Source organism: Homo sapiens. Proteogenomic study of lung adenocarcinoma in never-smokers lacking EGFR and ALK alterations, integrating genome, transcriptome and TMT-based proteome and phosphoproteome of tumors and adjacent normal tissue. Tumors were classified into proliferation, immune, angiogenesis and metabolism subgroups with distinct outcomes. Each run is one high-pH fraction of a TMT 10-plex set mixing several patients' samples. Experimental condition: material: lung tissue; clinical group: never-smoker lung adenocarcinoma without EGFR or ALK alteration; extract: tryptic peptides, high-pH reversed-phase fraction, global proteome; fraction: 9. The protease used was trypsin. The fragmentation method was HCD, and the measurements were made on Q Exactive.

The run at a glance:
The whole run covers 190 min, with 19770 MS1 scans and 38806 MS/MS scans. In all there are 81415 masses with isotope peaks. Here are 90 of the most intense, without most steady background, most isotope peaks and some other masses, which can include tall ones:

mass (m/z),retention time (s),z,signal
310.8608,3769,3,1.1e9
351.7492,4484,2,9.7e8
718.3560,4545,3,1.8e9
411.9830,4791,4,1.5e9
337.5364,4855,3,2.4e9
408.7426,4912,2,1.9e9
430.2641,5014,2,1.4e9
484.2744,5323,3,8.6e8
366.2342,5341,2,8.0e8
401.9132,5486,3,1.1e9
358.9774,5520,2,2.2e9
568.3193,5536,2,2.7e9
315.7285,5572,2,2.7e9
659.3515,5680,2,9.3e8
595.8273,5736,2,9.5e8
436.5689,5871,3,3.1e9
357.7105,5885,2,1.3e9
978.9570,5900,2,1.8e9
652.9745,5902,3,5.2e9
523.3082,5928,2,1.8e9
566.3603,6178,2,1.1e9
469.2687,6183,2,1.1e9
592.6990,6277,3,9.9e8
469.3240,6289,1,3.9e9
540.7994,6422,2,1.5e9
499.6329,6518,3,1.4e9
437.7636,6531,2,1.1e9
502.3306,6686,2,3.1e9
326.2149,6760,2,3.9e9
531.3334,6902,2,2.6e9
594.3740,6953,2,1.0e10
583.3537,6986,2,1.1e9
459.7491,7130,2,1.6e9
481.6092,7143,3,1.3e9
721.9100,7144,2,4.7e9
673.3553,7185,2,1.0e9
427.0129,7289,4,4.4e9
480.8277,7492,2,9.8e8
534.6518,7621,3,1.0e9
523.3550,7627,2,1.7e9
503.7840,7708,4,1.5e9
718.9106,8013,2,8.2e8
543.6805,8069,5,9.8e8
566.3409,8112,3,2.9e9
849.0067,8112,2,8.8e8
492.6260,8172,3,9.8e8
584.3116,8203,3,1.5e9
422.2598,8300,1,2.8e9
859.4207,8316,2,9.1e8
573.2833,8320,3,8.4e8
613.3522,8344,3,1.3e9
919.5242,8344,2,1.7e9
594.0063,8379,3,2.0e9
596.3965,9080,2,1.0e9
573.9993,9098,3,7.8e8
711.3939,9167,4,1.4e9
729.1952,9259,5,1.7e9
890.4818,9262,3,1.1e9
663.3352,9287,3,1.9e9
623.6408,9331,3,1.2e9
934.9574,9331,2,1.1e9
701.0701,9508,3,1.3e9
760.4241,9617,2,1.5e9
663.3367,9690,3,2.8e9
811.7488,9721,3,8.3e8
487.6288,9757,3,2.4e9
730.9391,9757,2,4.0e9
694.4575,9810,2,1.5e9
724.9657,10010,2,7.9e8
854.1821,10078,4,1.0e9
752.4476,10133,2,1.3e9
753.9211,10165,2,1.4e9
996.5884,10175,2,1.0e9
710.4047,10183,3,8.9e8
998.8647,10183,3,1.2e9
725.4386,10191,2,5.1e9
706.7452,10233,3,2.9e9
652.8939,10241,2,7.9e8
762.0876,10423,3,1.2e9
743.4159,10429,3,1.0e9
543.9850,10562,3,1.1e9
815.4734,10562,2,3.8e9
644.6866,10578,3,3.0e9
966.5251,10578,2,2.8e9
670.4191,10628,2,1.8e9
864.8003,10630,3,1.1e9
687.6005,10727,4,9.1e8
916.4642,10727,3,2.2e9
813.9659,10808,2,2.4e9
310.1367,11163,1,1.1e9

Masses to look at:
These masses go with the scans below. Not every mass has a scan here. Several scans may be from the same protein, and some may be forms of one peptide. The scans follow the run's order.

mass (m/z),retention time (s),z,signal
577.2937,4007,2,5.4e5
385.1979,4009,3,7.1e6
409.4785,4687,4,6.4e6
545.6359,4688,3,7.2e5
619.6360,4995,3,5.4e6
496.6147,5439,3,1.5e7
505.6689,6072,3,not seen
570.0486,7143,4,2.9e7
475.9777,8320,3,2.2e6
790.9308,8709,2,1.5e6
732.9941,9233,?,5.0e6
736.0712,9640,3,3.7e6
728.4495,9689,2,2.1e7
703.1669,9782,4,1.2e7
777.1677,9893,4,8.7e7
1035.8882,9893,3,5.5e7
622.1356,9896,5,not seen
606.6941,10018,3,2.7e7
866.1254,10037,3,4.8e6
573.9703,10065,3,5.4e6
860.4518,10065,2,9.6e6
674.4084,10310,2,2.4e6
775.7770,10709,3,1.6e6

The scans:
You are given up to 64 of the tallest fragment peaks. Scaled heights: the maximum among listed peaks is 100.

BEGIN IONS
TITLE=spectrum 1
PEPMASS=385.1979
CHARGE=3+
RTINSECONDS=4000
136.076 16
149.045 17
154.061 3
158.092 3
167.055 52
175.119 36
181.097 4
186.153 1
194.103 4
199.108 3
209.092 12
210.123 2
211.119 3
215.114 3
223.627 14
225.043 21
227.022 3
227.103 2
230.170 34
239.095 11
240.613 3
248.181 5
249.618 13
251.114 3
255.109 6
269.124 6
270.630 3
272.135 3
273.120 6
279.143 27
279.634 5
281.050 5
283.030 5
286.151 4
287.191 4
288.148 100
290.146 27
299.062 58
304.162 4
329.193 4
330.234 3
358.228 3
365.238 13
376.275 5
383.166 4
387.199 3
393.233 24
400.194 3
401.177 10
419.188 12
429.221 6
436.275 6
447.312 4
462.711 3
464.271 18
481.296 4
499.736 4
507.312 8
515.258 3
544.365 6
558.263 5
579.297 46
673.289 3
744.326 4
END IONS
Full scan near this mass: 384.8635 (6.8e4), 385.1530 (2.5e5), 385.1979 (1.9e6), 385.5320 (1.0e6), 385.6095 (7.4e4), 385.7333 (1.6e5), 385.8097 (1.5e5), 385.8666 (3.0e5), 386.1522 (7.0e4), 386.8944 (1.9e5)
Peak labels: 136.076 imm Y, 158.092 y1-NH3, 175.119 y1, 215.114 y3-NH3++, 223.627 y3++, 230.170 tag ion, 272.135 y2-H2O, 273.120 y2-NH3, 279.143 y4-H2O++, 279.634 y4-NH3++, 286.151 internal ER, 288.148 y4++, 290.146 y2, 365.238 a1, 383.166 internal DER-H2O, 393.233 b1, 401.177 internal DER, 429.221 y3-NH3, 436.275 a2, 464.271 b2, 558.263 y4-NH3, 579.297 b3, 673.289 y5-NH3, 744.326 y6-NH3
Call: (tmt)-YADERDR
Posterior probability: 99%
Source protein: Myosin-11 (MYH11, P35749)

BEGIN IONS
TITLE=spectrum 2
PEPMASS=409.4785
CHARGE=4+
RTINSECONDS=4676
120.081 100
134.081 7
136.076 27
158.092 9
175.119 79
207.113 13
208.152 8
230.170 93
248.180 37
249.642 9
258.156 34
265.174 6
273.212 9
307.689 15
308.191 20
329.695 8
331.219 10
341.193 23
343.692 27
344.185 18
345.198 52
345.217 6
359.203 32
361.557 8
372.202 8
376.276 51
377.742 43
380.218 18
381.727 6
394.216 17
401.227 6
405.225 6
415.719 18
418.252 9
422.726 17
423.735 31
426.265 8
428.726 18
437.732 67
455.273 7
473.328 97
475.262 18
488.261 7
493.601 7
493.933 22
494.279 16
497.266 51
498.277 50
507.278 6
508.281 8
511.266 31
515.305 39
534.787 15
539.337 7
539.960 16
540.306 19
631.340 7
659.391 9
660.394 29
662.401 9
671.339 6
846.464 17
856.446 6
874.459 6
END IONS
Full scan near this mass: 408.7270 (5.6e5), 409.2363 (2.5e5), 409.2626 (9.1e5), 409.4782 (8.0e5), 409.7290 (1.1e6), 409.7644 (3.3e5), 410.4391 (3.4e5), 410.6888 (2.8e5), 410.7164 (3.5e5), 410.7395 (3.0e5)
Peak labels: 120.081 imm F, 158.092 y1-NH3, 175.119 y1, 230.170 tag ion, 249.642 y4-NH3++, 258.156 y4++, 307.689 y5++, 331.219 y2, 341.193 internal PSR, 343.692 b4++, 394.216 b5++, 401.227 y3-NH3, 405.225 p-NH3++++, 418.252 y3, 426.265 b2-NH3, 428.726 b6-H2O++, 437.732 b6++, 475.262 y8++, 498.277 y4-NH3, 511.266 b7++, 515.305 y4, 540.306 b3-NH3, 846.464 a6, 856.446 b6-H2O, 874.459 b6
Call: (tmt)-RGNETSFVPSRR
Posterior probability: 99%
Source protein: Myosin-11 (MYH11, P35749)

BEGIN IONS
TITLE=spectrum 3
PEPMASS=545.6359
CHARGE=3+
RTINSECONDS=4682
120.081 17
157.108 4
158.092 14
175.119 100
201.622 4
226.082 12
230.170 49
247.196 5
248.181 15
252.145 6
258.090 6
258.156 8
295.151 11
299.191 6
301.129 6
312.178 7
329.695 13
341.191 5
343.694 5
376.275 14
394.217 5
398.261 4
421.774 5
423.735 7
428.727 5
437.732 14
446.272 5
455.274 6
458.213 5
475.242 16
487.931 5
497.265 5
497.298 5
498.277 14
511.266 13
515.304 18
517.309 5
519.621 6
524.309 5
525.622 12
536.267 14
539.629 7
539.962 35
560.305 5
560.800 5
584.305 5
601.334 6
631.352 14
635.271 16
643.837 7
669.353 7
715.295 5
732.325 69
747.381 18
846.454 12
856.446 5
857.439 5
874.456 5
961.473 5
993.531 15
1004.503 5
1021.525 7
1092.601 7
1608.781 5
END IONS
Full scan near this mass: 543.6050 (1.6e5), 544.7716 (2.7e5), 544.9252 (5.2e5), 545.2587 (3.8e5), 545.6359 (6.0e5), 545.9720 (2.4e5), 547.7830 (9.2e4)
The same neutral mass as scan 2, in a different charge state and at about the same time. The peaks in common include scan 2's b4++, b5++, b6, b6++, b7++, y1, y4 and y4++.
Peak labels: 120.081 imm F, 157.108 y1-H2O, 158.092 y1-NH3, 175.119 y1, 230.170 tag ion, 258.156 y4++, 341.191 internal PSR, 343.694 b4++, 394.217 b5++, 428.727 b6-H2O++, 437.732 b6++, 497.298 y4-H2O, 498.277 y4-NH3, 511.266 b7++, 515.304 y4, 539.629 p-H2O+++, 539.962 p-NH3+++, 560.800 b8++, 643.837 b10-H2O++, 669.353 b4-NH3, 856.446 b6-H2O, 874.456 b6, 993.531 a7, 1004.503 b7-NH3, 1021.525 b7
Call: (tmt)-RGNETSFVPSRR
Posterior probability: 99%
Source protein: Myosin-11 (MYH11, P35749)

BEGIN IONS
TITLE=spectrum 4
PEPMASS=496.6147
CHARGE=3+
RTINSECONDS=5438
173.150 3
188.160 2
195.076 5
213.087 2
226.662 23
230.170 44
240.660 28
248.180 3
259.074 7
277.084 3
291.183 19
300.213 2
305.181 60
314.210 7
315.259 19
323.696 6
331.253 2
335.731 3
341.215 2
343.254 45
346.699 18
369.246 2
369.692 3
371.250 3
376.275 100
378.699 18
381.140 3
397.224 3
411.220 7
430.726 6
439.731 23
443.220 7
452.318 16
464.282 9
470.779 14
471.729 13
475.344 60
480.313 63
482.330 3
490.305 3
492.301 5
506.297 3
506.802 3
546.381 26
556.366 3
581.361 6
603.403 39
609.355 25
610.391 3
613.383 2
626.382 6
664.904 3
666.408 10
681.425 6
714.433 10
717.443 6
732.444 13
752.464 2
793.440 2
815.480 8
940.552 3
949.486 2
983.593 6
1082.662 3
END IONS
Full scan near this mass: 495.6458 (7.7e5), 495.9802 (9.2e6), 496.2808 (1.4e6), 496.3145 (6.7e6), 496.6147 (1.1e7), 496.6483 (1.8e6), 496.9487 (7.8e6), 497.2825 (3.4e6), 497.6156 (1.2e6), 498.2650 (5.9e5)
Peak labels: 230.170 tag ion, 240.660 b2++, 259.074 internal EM(ox)-H2O, 277.084 internal EM(ox), 305.181 b3++, 315.259 a1, 343.254 b1, 369.692 b4-H2O++, 376.275 y1, 378.699 b4++, 443.220 b5++, 452.318 a2, 471.729 b6++, 475.344 y2, 480.313 b2, 546.381 y3, 581.361 a3, 603.403 y4, 609.355 b3, 714.433 y5-H2O, 732.444 y5, 815.480 y6-CH4SO
Call: (tmt)-LHEM(ox)EGAVK(tmt)
Posterior probability: 99%
Source protein: Myosin-11 (MYH11, P35749)

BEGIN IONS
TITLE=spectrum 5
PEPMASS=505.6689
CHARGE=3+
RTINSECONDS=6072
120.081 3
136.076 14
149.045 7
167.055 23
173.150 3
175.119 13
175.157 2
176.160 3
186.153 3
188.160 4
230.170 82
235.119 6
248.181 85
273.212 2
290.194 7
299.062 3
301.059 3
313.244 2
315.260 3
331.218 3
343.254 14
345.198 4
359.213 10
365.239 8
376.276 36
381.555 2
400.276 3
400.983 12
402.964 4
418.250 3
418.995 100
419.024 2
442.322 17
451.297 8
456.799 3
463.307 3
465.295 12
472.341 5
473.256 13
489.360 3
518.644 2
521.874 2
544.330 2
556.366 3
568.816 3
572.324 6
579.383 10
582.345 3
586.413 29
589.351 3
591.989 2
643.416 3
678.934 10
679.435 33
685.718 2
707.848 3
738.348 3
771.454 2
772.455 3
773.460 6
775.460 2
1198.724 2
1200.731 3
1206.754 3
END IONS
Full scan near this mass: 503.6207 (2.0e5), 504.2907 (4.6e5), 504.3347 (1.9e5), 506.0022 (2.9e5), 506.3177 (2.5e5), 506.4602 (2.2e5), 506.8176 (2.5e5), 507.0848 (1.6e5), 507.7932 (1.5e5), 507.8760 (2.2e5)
Peak labels: 230.170 tag ion, 331.218 a1, 359.213 b1, 376.276 y1, 465.295 b4++, 472.341 y4++, 473.256 b2, 489.360 y2, 521.874 y5++, 544.330 a3, 572.324 b3, 586.413 y3
Call: (tmt)-ENVK(tmt)PIK(tmt)
Posterior probability: 99%
Source protein: Remodeling and spacing factor 1 (RSF1, Q96T23)

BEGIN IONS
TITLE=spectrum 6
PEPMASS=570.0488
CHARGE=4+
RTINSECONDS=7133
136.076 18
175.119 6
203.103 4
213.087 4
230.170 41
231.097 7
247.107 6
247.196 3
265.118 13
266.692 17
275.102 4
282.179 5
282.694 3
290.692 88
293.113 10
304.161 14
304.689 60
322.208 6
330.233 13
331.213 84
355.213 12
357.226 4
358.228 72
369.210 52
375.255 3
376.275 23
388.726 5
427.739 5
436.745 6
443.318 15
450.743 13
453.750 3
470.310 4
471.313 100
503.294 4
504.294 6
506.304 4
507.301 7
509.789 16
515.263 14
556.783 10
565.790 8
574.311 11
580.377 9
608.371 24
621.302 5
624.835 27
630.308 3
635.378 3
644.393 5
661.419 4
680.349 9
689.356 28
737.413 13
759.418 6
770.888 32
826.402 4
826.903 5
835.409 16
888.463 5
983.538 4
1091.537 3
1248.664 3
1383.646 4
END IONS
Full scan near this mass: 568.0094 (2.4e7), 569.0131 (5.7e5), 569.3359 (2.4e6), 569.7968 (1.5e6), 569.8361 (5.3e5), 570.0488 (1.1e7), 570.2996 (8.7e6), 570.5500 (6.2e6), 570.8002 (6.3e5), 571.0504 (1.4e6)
Peak labels: 136.076 imm Y, 203.103 internal ET-CO, 213.087 internal ET-H2O, 230.170 tag ion, 231.097 internal ET, 265.118 internal EY-CO, 266.692 y2++, 275.102 internal EY-H2O, 293.113 internal EY, 304.689 b3++, 322.208 y3-H2O++, 330.233 a1, 331.213 y3++, 358.228 b1, 369.210 b4++, 376.275 y1, 388.726 y4++, 443.318 a2, 450.743 b5++, 471.313 b2, 509.789 y6++, 515.263 b6++, 556.783 b7-H2O++, 565.790 b7++, 574.311 y7++, 580.377 a3, 608.371 b3, 621.302 b8-H2O++, 624.835 y8++, 630.308 b8++, 644.393 y3-NH3, 661.419 y3, 680.349 y9-H2O++, 689.356 y9++, 737.413 b4, 759.418 y4-NH3, 770.888 y10++, 826.402 y11-H2O++, 826.903 y11-NH3++, 835.409 y11++, 888.463 y5-NH3, 1248.664 y8
Call: (tmt)-QLHEYETELEDERK(tmt)
Posterior probability: 99%
Source protein: Myosin-11 (MYH11, P35749)

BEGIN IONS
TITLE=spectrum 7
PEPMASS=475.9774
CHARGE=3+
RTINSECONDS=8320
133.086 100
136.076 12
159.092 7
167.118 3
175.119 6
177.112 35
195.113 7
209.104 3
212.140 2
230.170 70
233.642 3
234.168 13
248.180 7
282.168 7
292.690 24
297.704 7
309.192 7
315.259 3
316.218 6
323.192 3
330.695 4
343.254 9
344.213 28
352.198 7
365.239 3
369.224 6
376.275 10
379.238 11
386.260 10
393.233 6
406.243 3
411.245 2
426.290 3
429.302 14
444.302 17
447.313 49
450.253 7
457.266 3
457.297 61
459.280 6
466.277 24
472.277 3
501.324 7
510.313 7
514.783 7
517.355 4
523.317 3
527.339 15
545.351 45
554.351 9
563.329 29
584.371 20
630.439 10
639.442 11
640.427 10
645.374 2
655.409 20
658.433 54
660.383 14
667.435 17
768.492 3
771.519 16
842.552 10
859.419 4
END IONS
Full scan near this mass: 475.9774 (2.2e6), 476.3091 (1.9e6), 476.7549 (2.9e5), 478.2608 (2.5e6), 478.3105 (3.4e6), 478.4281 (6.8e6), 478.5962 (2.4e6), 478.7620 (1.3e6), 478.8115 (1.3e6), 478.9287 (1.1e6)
Peak labels: 230.170 tag ion, 292.690 y3++, 315.259 a1, 343.254 b1, 426.290 b2-H2O, 429.302 y2-H2O, 444.302 b2, 447.313 y2, 517.355 a3, 527.339 b3-H2O, 545.351 b3, 584.371 y3, 630.439 a4, 640.427 b4-H2O, 655.409 y4, 658.433 b4, 768.492 y5, 771.519 b5, 842.552 b6
Call: (tmt)-LTTLLAHK(tmt)A
Posterior probability: 99%
Source protein: WD repeat-containing protein 91 (WDR91, A4D1P6)

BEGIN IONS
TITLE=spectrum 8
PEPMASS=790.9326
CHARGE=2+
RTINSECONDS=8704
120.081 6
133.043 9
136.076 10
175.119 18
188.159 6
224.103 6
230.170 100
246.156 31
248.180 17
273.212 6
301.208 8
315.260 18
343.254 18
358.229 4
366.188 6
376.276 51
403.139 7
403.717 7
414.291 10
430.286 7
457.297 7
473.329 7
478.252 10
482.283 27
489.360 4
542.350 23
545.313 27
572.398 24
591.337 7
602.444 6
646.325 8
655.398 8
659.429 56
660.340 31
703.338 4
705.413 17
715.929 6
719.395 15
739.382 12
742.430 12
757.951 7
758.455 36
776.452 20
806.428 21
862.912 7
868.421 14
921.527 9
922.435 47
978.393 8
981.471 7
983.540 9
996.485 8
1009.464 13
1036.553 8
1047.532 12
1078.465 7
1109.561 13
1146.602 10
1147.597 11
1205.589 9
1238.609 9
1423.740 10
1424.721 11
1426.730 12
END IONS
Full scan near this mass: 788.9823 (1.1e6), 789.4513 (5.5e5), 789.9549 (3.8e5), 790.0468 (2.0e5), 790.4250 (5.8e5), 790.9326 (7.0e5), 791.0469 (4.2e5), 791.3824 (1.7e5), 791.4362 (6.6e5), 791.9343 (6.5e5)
Peak labels: 120.081 imm F, 230.170 tag ion, 315.260 a1, 343.254 b1, 376.276 y1, 430.286 b2, 545.313 b3, 572.398 y3, 659.429 y4, 660.340 b4, 921.527 y6, 922.435 b6, 981.471 a7, 1009.464 b7, 1036.553 y7, 1205.589 b9, 1238.609 y9
Call: (tmt)-LSDDFDSPVK(tmt)
Posterior probability: 99%
Source protein: Remodeling and spacing factor 1 (RSF1, Q96T23)

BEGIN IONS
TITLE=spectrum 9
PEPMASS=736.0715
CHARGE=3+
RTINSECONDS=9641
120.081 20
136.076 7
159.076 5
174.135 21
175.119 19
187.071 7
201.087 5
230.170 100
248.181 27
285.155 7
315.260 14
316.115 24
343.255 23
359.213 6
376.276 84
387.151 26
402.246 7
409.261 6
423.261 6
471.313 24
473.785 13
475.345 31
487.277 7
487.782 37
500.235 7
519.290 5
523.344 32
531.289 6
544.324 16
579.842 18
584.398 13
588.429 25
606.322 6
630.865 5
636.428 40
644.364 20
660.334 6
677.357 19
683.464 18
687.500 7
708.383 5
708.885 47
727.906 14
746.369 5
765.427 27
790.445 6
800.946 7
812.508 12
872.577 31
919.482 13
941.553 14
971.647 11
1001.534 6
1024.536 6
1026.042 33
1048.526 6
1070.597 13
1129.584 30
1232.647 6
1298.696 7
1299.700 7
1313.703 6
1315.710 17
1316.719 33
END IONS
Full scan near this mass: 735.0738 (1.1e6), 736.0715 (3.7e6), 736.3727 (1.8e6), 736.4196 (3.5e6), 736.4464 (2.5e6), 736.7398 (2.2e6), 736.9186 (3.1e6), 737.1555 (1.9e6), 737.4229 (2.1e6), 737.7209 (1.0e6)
Peak labels: 175.119 y1, 230.170 tag ion, 359.213 b1, 423.261 b3++, 487.782 b4++, 519.290 y5, 544.324 b5++, 579.842 b6++, 606.322 y6, 644.364 b7++, 660.334 y7-NH3, 677.357 y7, 708.885 b8++, 765.427 b9++, 790.445 y8, 800.946 b10++, 919.482 y9, 1048.526 y10, 1232.647 y12
Call: (tmt)-EK(tmt)EELAEELASSLSGR
Posterior probability: 99%
Source protein: Myosin-11 (MYH11, P35749)

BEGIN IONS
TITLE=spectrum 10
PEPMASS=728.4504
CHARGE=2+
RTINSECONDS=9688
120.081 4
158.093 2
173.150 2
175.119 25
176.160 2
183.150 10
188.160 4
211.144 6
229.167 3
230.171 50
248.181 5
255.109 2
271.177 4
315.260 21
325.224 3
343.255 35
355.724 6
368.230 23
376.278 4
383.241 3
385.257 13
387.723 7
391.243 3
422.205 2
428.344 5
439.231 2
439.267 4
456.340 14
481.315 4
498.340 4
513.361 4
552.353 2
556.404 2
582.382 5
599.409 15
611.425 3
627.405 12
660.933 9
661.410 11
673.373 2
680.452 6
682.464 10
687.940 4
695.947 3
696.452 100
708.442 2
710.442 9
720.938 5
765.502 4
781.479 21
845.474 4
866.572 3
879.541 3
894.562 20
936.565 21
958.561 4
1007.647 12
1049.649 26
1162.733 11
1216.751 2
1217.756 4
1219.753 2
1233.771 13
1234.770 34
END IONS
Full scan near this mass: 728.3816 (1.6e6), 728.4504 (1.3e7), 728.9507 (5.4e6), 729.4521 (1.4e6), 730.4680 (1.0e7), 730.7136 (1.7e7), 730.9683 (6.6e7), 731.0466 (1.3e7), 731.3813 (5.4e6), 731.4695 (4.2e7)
Peak labels: 158.093 y1-NH3, 175.119 y1, 230.171 tag ion, 271.177 y2-NH3, 315.260 a1, 343.255 b1, 368.230 y3-NH3, 385.257 y3, 428.344 a2, 456.340 b2, 481.315 y4-NH3, 498.340 y4, 513.361 b3, 599.409 a4, 611.425 y5, 627.405 b4, 682.464 y6, 696.452 p-CH4SO++, 710.442 b5-CH4SO, 765.502 y7-CH4SO, 781.479 b6-CH4SO, 845.474 b6, 879.541 y8-CH4SO, 894.562 b7-CH4SO, 936.565 y9-CH4SO, 958.561 b7, 1007.647 b8-CH4SO, 1049.649 y10-CH4SO
Call: (tmt)-LIGNM(ox)ALLPIR
Posterior probability: 99%
Source protein: Actin-related protein 2/3 complex subunit 3 (ARPC3, O15145)

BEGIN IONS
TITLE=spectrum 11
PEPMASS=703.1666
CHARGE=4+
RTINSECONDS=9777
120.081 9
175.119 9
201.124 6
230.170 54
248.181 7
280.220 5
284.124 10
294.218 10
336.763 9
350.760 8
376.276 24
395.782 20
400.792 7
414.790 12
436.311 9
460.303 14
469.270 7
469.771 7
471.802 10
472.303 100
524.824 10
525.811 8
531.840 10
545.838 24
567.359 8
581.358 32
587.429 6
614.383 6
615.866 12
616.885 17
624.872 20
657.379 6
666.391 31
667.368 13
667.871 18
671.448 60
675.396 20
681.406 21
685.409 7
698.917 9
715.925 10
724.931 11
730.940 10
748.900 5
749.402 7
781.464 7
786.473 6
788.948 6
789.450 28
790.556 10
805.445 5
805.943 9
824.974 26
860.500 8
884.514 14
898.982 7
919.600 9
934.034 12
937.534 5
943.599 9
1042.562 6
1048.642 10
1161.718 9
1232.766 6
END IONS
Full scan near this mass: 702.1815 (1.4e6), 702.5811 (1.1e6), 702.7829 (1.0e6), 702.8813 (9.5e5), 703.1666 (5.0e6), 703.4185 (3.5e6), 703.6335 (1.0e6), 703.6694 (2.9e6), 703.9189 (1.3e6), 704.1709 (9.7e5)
Peak labels: 120.081 imm F, 201.124 internal TV, 230.170 tag ion, 294.218 b1++, 350.760 b2++, 376.276 y1, 395.782 y3++, 414.790 b3++, 460.303 y4++, 472.303 b4++, 524.824 y5++, 545.838 b5++, 581.358 b6++, 587.429 b1, 615.866 b7-H2O++, 616.885 y7++, 624.872 b7++, 666.391 b8-H2O++, 675.396 b8++, 681.406 y8++, 698.917 p-NH3++++, 715.925 b9-H2O++, 724.931 b9++, 730.940 y9++, 781.464 y10++, 789.450 b10++, 790.556 y3, 824.974 b11++, 860.500 y12++, 919.600 y4, 934.034 y13++, 943.599 b4, 1048.642 y5, 1232.766 y7
Call: (tmt)-K(tmt)LQDFASTVEALEEGK(tmt)K(tmt)
Posterior probability: 99%
Source protein: Myosin-11 (MYH11, P35749)

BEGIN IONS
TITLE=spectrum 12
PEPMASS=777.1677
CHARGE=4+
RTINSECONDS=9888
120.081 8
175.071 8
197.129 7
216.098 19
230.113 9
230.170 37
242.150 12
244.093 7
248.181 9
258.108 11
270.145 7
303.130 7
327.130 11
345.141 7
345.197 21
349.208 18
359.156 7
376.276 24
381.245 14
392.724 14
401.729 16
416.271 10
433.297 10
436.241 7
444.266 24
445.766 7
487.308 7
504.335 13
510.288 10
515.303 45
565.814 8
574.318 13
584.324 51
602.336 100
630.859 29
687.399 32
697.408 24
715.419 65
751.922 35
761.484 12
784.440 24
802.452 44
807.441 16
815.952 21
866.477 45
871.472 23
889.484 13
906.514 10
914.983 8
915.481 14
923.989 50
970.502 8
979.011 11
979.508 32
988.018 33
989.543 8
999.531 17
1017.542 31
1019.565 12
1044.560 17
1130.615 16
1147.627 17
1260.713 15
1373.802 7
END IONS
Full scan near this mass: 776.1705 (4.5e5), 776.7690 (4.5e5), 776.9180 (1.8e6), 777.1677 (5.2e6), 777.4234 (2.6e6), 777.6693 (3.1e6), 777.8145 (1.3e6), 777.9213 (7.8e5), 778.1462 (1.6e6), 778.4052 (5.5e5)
Peak labels: 175.071 internal SS, 216.098 internal SQ, 230.113 internal TQ, 230.170 tag ion, 242.150 internal QL, 244.093 internal QD, 258.108 internal QE, 303.130 internal SSQ, 327.130 internal QDT-H2O, 345.141 internal QDT, 345.197 b1, 359.156 internal TQE, 376.276 y1, 381.245 y4++, 416.271 a2, 444.266 b2, 445.766 y5++, 487.308 a3, 504.335 y2, 510.288 y6++, 515.303 b3, 574.318 y7++, 584.324 b4-H2O, 602.336 b4, 630.859 y8++, 687.399 y9++, 697.408 b5-H2O, 715.419 b5, 751.922 y10++, 761.484 y4, 784.440 b6-H2O, 802.452 b6, 807.441 y11-NH3++, 815.952 y11++, 866.477 y12++, 871.472 b7-H2O, 889.484 b7, 914.983 y13-H2O++, 915.481 y13-NH3++, 923.989 y13++, 979.011 y14-H2O++, 979.508 y14-NH3++, 988.018 y14++, 989.543 a8, 999.531 b8-H2O, 1017.542 b8, 1019.565 y6, 1044.560 y15++, 1147.627 y7, 1260.713 y8, 1373.802 y9
Call: (tmt)-DVASLSSQLQDTQELLQEETRQK(tmt) selected as M+1
Posterior probability: 99%
Source protein: Myosin-11 (MYH11, P35749)

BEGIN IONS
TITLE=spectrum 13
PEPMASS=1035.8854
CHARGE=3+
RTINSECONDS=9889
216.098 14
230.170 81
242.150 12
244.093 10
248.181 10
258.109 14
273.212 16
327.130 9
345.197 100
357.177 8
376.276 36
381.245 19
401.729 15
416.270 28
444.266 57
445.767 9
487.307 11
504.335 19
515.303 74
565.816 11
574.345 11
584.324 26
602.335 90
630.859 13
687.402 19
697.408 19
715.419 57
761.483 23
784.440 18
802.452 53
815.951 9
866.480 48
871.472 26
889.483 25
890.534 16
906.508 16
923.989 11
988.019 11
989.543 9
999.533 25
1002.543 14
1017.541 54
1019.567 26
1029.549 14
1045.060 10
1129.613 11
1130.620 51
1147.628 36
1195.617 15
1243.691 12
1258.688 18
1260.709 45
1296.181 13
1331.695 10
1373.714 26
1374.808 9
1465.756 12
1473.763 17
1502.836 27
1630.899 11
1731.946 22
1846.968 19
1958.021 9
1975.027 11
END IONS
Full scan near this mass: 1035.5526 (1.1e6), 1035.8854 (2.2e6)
Peak labels: 216.098 internal SQ, 230.170 tag ion, 242.150 internal QL, 244.093 internal QD, 258.109 internal QE, 345.197 b1, 357.177 internal LQD, 376.276 y1, 381.245 y4++, 416.270 a2, 444.266 b2, 445.767 y5++, 487.307 a3, 504.335 y2, 515.303 b3, 584.324 b4-H2O, 602.335 b4, 630.859 y8++, 687.402 y9++, 697.408 b5-H2O, 715.419 b5, 761.483 y4, 784.440 b6-H2O, 802.452 b6, 815.951 y11++, 866.480 y12++, 871.472 b7-H2O, 889.483 b7, 890.534 y5, 923.989 y13++, 988.019 y14++, 989.543 a8, 999.533 b8-H2O, 1002.543 y6-NH3, 1017.541 b8, 1019.567 y6, 1029.549 p-H2O+++, 1129.613 y7-H2O, 1130.620 b9, 1147.628 y7, 1195.617 y18++, 1243.691 y8-NH3, 1258.688 b10, 1260.709 y8, 1373.714 b11, 1502.836 y10, 1630.899 y11, 1731.946 y12, 1846.968 y13, 1958.021 b16, 1975.027 y14
Call: (tmt)-DVASLSSQLQDTQELLQEETRQK(tmt) selected as M+1
Posterior probability: 99%
Source protein: Myosin-11 (MYH11, P35749)

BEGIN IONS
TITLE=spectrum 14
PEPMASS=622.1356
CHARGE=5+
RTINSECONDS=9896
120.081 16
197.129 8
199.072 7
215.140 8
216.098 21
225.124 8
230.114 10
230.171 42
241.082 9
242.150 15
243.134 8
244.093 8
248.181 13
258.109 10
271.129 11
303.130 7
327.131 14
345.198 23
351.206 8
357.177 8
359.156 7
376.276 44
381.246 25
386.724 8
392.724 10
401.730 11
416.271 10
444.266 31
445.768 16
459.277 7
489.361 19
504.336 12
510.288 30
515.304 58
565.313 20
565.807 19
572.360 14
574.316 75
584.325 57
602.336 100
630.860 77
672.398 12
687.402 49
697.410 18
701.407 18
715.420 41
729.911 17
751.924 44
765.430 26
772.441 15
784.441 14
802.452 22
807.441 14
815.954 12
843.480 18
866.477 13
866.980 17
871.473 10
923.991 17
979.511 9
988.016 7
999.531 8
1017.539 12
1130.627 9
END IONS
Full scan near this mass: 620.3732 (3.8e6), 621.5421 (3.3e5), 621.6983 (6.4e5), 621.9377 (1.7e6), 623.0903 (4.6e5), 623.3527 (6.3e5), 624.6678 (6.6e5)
Peak labels: 215.140 internal EL-CO, 216.098 internal SQ, 225.124 internal EL-H2O, 230.114 internal TQ, 230.171 tag ion, 242.150 internal QL, 243.134 internal EL, 244.093 internal QD, 258.109 internal QE, 303.130 internal SSQ, 345.198 b1, 357.177 internal LQD, 359.156 internal TQE, 376.276 y1, 381.246 y4++, 416.271 a2, 444.266 b2, 445.768 y5++, 504.336 y2, 510.288 y6++, 515.304 b3, 565.313 y7-H2O++, 565.807 y7-NH3++, 574.316 y7++, 584.325 b4-H2O, 602.336 b4, 630.860 y8++, 687.402 y9++, 697.410 b5-H2O, 715.420 b5, 751.924 y10++, 784.441 b6-H2O, 802.452 b6, 807.441 y11-NH3++, 815.954 y11++, 866.477 y12++, 866.980 y12++ 13C, 871.473 b7-H2O, 923.991 y13++, 979.511 y14-NH3++, 988.016 y14++, 999.531 b8-H2O, 1017.539 b8, 1130.627 b9
Call: (tmt)-DVASLSSQLQDTQELLQEETRQK(tmt) selected as M+2
Posterior probability: 99%
Source protein: Myosin-11 (MYH11, P35749)

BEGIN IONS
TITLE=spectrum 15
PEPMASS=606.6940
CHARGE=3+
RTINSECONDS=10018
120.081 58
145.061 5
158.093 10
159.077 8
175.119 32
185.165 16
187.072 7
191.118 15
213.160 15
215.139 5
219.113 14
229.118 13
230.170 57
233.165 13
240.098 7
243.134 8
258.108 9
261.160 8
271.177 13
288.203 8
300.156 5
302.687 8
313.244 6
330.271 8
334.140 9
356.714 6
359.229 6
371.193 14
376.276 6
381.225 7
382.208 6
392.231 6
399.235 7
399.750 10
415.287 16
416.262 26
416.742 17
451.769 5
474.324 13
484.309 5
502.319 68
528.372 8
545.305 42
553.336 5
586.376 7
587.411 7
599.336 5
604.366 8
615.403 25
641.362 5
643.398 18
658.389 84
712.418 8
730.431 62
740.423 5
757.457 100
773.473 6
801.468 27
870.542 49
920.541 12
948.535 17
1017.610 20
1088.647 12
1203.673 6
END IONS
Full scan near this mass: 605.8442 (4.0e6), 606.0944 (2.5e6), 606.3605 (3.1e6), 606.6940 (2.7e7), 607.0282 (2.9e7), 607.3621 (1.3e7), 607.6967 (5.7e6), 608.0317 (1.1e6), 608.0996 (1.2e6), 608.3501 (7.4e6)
Peak labels: 120.081 imm F, 145.061 b2, 158.093 y1-NH3, 159.077 internal DA-CO, 175.119 y1, 185.165 internal LV-CO, 187.072 internal DA, 191.118 internal AF-CO, 213.160 internal LV, 215.139 internal LE-CO, 219.113 internal AF, 229.118 internal LD, 230.170 tag ion, 233.165 internal FL-CO, 240.098 internal EQ-H2O, 243.134 internal LE, 258.108 internal EQ, 261.160 internal FL, 271.177 y2-NH3, 288.203 y2, 300.156 internal LDA, 334.140 internal DAF, 356.714 b5-H2O++, 371.193 internal LEQ, 392.231 b6-H2O++, 399.235 y3-NH3, 415.287 internal GK(tmt), 416.262 y3, 474.324 a3, 484.309 b3-H2O, 502.319 b3, 528.372 internal GK(tmt)L, 545.305 y4, 586.376 internal K(tmt)LD, 587.411 a4, 615.403 b4, 641.362 y5-NH3, 643.398 internal GK(tmt)LD, 658.389 y5, 712.418 b5-H2O, 730.431 b5, 757.457 y6, 773.473 a6, 801.468 b6, 870.542 y7, 920.541 a7, 948.535 b7, 1017.610 y8, 1088.647 y9, 1203.673 y10
Call: SGK(tmt)LDAFLVLEQLR
Posterior probability: 99%
Source protein: Myosin-11 (MYH11, P35749)

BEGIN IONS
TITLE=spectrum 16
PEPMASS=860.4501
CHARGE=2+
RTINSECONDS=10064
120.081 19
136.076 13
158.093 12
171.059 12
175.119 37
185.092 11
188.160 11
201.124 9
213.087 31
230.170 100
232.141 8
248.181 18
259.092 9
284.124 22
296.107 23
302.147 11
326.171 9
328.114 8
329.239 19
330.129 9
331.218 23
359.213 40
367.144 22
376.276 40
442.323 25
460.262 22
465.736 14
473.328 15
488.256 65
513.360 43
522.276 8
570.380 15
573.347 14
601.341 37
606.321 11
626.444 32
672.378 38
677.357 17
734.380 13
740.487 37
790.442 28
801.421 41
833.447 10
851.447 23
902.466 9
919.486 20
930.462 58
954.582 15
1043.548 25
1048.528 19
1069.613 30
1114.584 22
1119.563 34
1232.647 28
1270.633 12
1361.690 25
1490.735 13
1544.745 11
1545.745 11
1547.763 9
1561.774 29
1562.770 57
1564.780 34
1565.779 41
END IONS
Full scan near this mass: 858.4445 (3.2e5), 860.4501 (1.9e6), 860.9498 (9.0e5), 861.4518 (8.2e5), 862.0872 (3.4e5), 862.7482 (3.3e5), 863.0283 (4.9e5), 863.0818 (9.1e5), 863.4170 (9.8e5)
Relative to scan 9, the neutral mass is about 486.31 Da lighter. The peaks in common include scan 9's b1, y1, y6, y7, y8, y9, y10 and y12.
Peak labels: 158.093 y1-NH3, 175.119 y1, 201.124 internal SL, 230.170 tag ion, 232.141 y2, 259.092 internal EE, 302.147 y3-NH3, 330.129 internal AEE, 331.218 a1, 359.213 b1, 460.262 a2, 488.256 b2, 573.347 a3, 601.341 b3, 606.321 y6, 672.378 b4, 677.357 y7, 790.442 y8, 801.421 b5, 851.447 p-H2O++, 902.466 y9-NH3, 919.486 y9, 930.462 b6, 1043.548 b7, 1048.528 y10, 1114.584 b8, 1119.563 y11, 1232.647 y12, 1270.633 b10-H2O, 1361.690 y13
Call: (tmt)-EELAEELASSLSGR
Posterior probability: 99%
Source protein: Myosin-11 (MYH11, P35749)

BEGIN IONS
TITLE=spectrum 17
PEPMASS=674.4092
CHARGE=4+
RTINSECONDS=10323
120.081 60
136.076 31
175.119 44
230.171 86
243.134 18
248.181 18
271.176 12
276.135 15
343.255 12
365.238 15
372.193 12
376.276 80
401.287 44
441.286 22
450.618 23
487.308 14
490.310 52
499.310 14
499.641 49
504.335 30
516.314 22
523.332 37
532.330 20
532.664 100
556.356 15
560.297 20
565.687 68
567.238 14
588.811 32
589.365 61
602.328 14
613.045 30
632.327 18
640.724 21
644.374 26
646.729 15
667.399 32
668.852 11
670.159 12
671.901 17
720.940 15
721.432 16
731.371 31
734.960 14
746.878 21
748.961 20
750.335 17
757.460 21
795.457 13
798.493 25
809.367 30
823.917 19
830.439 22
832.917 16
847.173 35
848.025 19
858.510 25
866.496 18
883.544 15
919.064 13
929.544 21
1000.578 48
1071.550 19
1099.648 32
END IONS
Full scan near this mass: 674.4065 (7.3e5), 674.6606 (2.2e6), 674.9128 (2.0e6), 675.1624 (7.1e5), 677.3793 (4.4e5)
Peak labels: none made
Call: no peptide assigned

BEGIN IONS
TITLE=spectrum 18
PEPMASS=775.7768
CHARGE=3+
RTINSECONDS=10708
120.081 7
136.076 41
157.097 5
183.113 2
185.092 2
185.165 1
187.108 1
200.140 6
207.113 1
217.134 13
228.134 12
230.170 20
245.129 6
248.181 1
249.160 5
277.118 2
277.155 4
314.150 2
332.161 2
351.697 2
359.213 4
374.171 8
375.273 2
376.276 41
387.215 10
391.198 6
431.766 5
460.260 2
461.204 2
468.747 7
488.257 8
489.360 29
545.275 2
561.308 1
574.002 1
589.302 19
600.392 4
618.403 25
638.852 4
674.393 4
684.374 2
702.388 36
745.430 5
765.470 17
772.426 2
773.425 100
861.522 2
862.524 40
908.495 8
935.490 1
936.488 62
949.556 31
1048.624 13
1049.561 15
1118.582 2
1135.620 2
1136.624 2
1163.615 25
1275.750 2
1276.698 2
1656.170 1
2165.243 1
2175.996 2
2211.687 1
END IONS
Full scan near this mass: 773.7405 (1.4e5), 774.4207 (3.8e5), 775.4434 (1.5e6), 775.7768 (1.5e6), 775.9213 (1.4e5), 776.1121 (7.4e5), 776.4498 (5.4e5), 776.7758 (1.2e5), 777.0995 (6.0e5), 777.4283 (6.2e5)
Peak labels: 120.081 imm F, 136.076 imm Y, 157.097 internal SP-CO, 185.092 internal SP, 187.108 internal VS, 200.140 internal LN-CO, 217.134 internal PF-CO, 228.134 internal LN, 230.170 tag ion, 245.129 internal PF, 249.160 internal YL-CO, 277.118 internal FE, 277.155 internal YL, 314.150 internal SPF-H2O, 332.161 internal SPF, 359.213 b1, 374.171 internal PFE, 376.276 y1, 391.198 internal YLN, 431.766 y5++, 460.260 a2, 461.204 internal SPFE, 488.257 b2, 489.360 y2, 561.308 a3, 589.302 b3, 600.392 y3-H2O, 618.403 y3, 674.393 a4, 684.374 b4-H2O, 702.388 b4, 745.430 a5, 765.470 y4, 773.425 b5, 862.524 y5, 908.495 a6, 936.488 b6, 949.556 y6, 1048.624 y7, 1135.620 a8, 1136.624 a8 13C, 1163.615 b8, 1275.750 y9, 1276.698 b9
Call: (tmt)-EETLAYLNIVSPFELK(tmt) selected as M+1
Posterior probability: 99%
Source protein: E3 ubiquitin-protein ligase RNF14 (RNF14, Q9UBS8)

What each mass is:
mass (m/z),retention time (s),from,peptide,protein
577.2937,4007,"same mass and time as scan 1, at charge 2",(tmt)-YADERDR,MYH11
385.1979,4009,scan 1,(tmt)-YADERDR,MYH11
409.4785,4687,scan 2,(tmt)-RGNETSFVPSRR,MYH11
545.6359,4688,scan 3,(tmt)-RGNETSFVPSRR,MYH11
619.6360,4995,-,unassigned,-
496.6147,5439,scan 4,(tmt)-LHEM(ox)EGAVK(tmt),MYH11
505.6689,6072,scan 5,(tmt)-ENVK(tmt)PIK(tmt),RSF1
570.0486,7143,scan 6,(tmt)-QLHEYETELEDERK(tmt),MYH11
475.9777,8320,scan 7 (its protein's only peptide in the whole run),(tmt)-LTTLLAHK(tmt)A,WDR91 (rests on one peptide)
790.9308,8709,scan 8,(tmt)-LSDDFDSPVK(tmt),RSF1
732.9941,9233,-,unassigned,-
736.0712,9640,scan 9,(tmt)-EK(tmt)EELAEELASSLSGR,MYH11
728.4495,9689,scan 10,(tmt)-LIGNM(ox)ALLPIR,ARPC3
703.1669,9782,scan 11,(tmt)-K(tmt)LQDFASTVEALEEGK(tmt)K(tmt),MYH11
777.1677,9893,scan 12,(tmt)-DVASLSSQLQDTQELLQEETRQK(tmt) selected as M+1,MYH11
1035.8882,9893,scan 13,(tmt)-DVASLSSQLQDTQELLQEETRQK(tmt) selected as M+1,MYH11
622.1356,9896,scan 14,(tmt)-DVASLSSQLQDTQELLQEETRQK(tmt) selected as M+2,MYH11
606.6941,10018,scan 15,SGK(tmt)LDAFLVLEQLR,MYH11
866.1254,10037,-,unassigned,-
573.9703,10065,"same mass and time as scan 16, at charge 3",(tmt)-EELAEELASSLSGR,MYH11
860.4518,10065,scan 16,(tmt)-EELAEELASSLSGR,MYH11
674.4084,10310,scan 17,unassigned,-
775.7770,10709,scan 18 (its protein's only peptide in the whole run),(tmt)-EETLAYLNIVSPFELK(tmt) selected as M+1,RNF14 (rests on one peptide)

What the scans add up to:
- Scans 1, 2, 3, 4, 6, 9, 11, 12, 13, 14, 15 and 16: 9 peptides of Myosin-11 (MYH11, P35749). These scans cover residues 687-700, 1309-1331, 1379-1395, 1467-1473, 1597-1610, 1709-1724, 1801-1809 and 1930-1941 of its 1972 residues.
- Scans 5 and 8: 2 peptides of Remodeling and spacing factor 1 (RSF1, Q96T23). These scans cover residues 317-323 and 391-400 of its 1441 residues.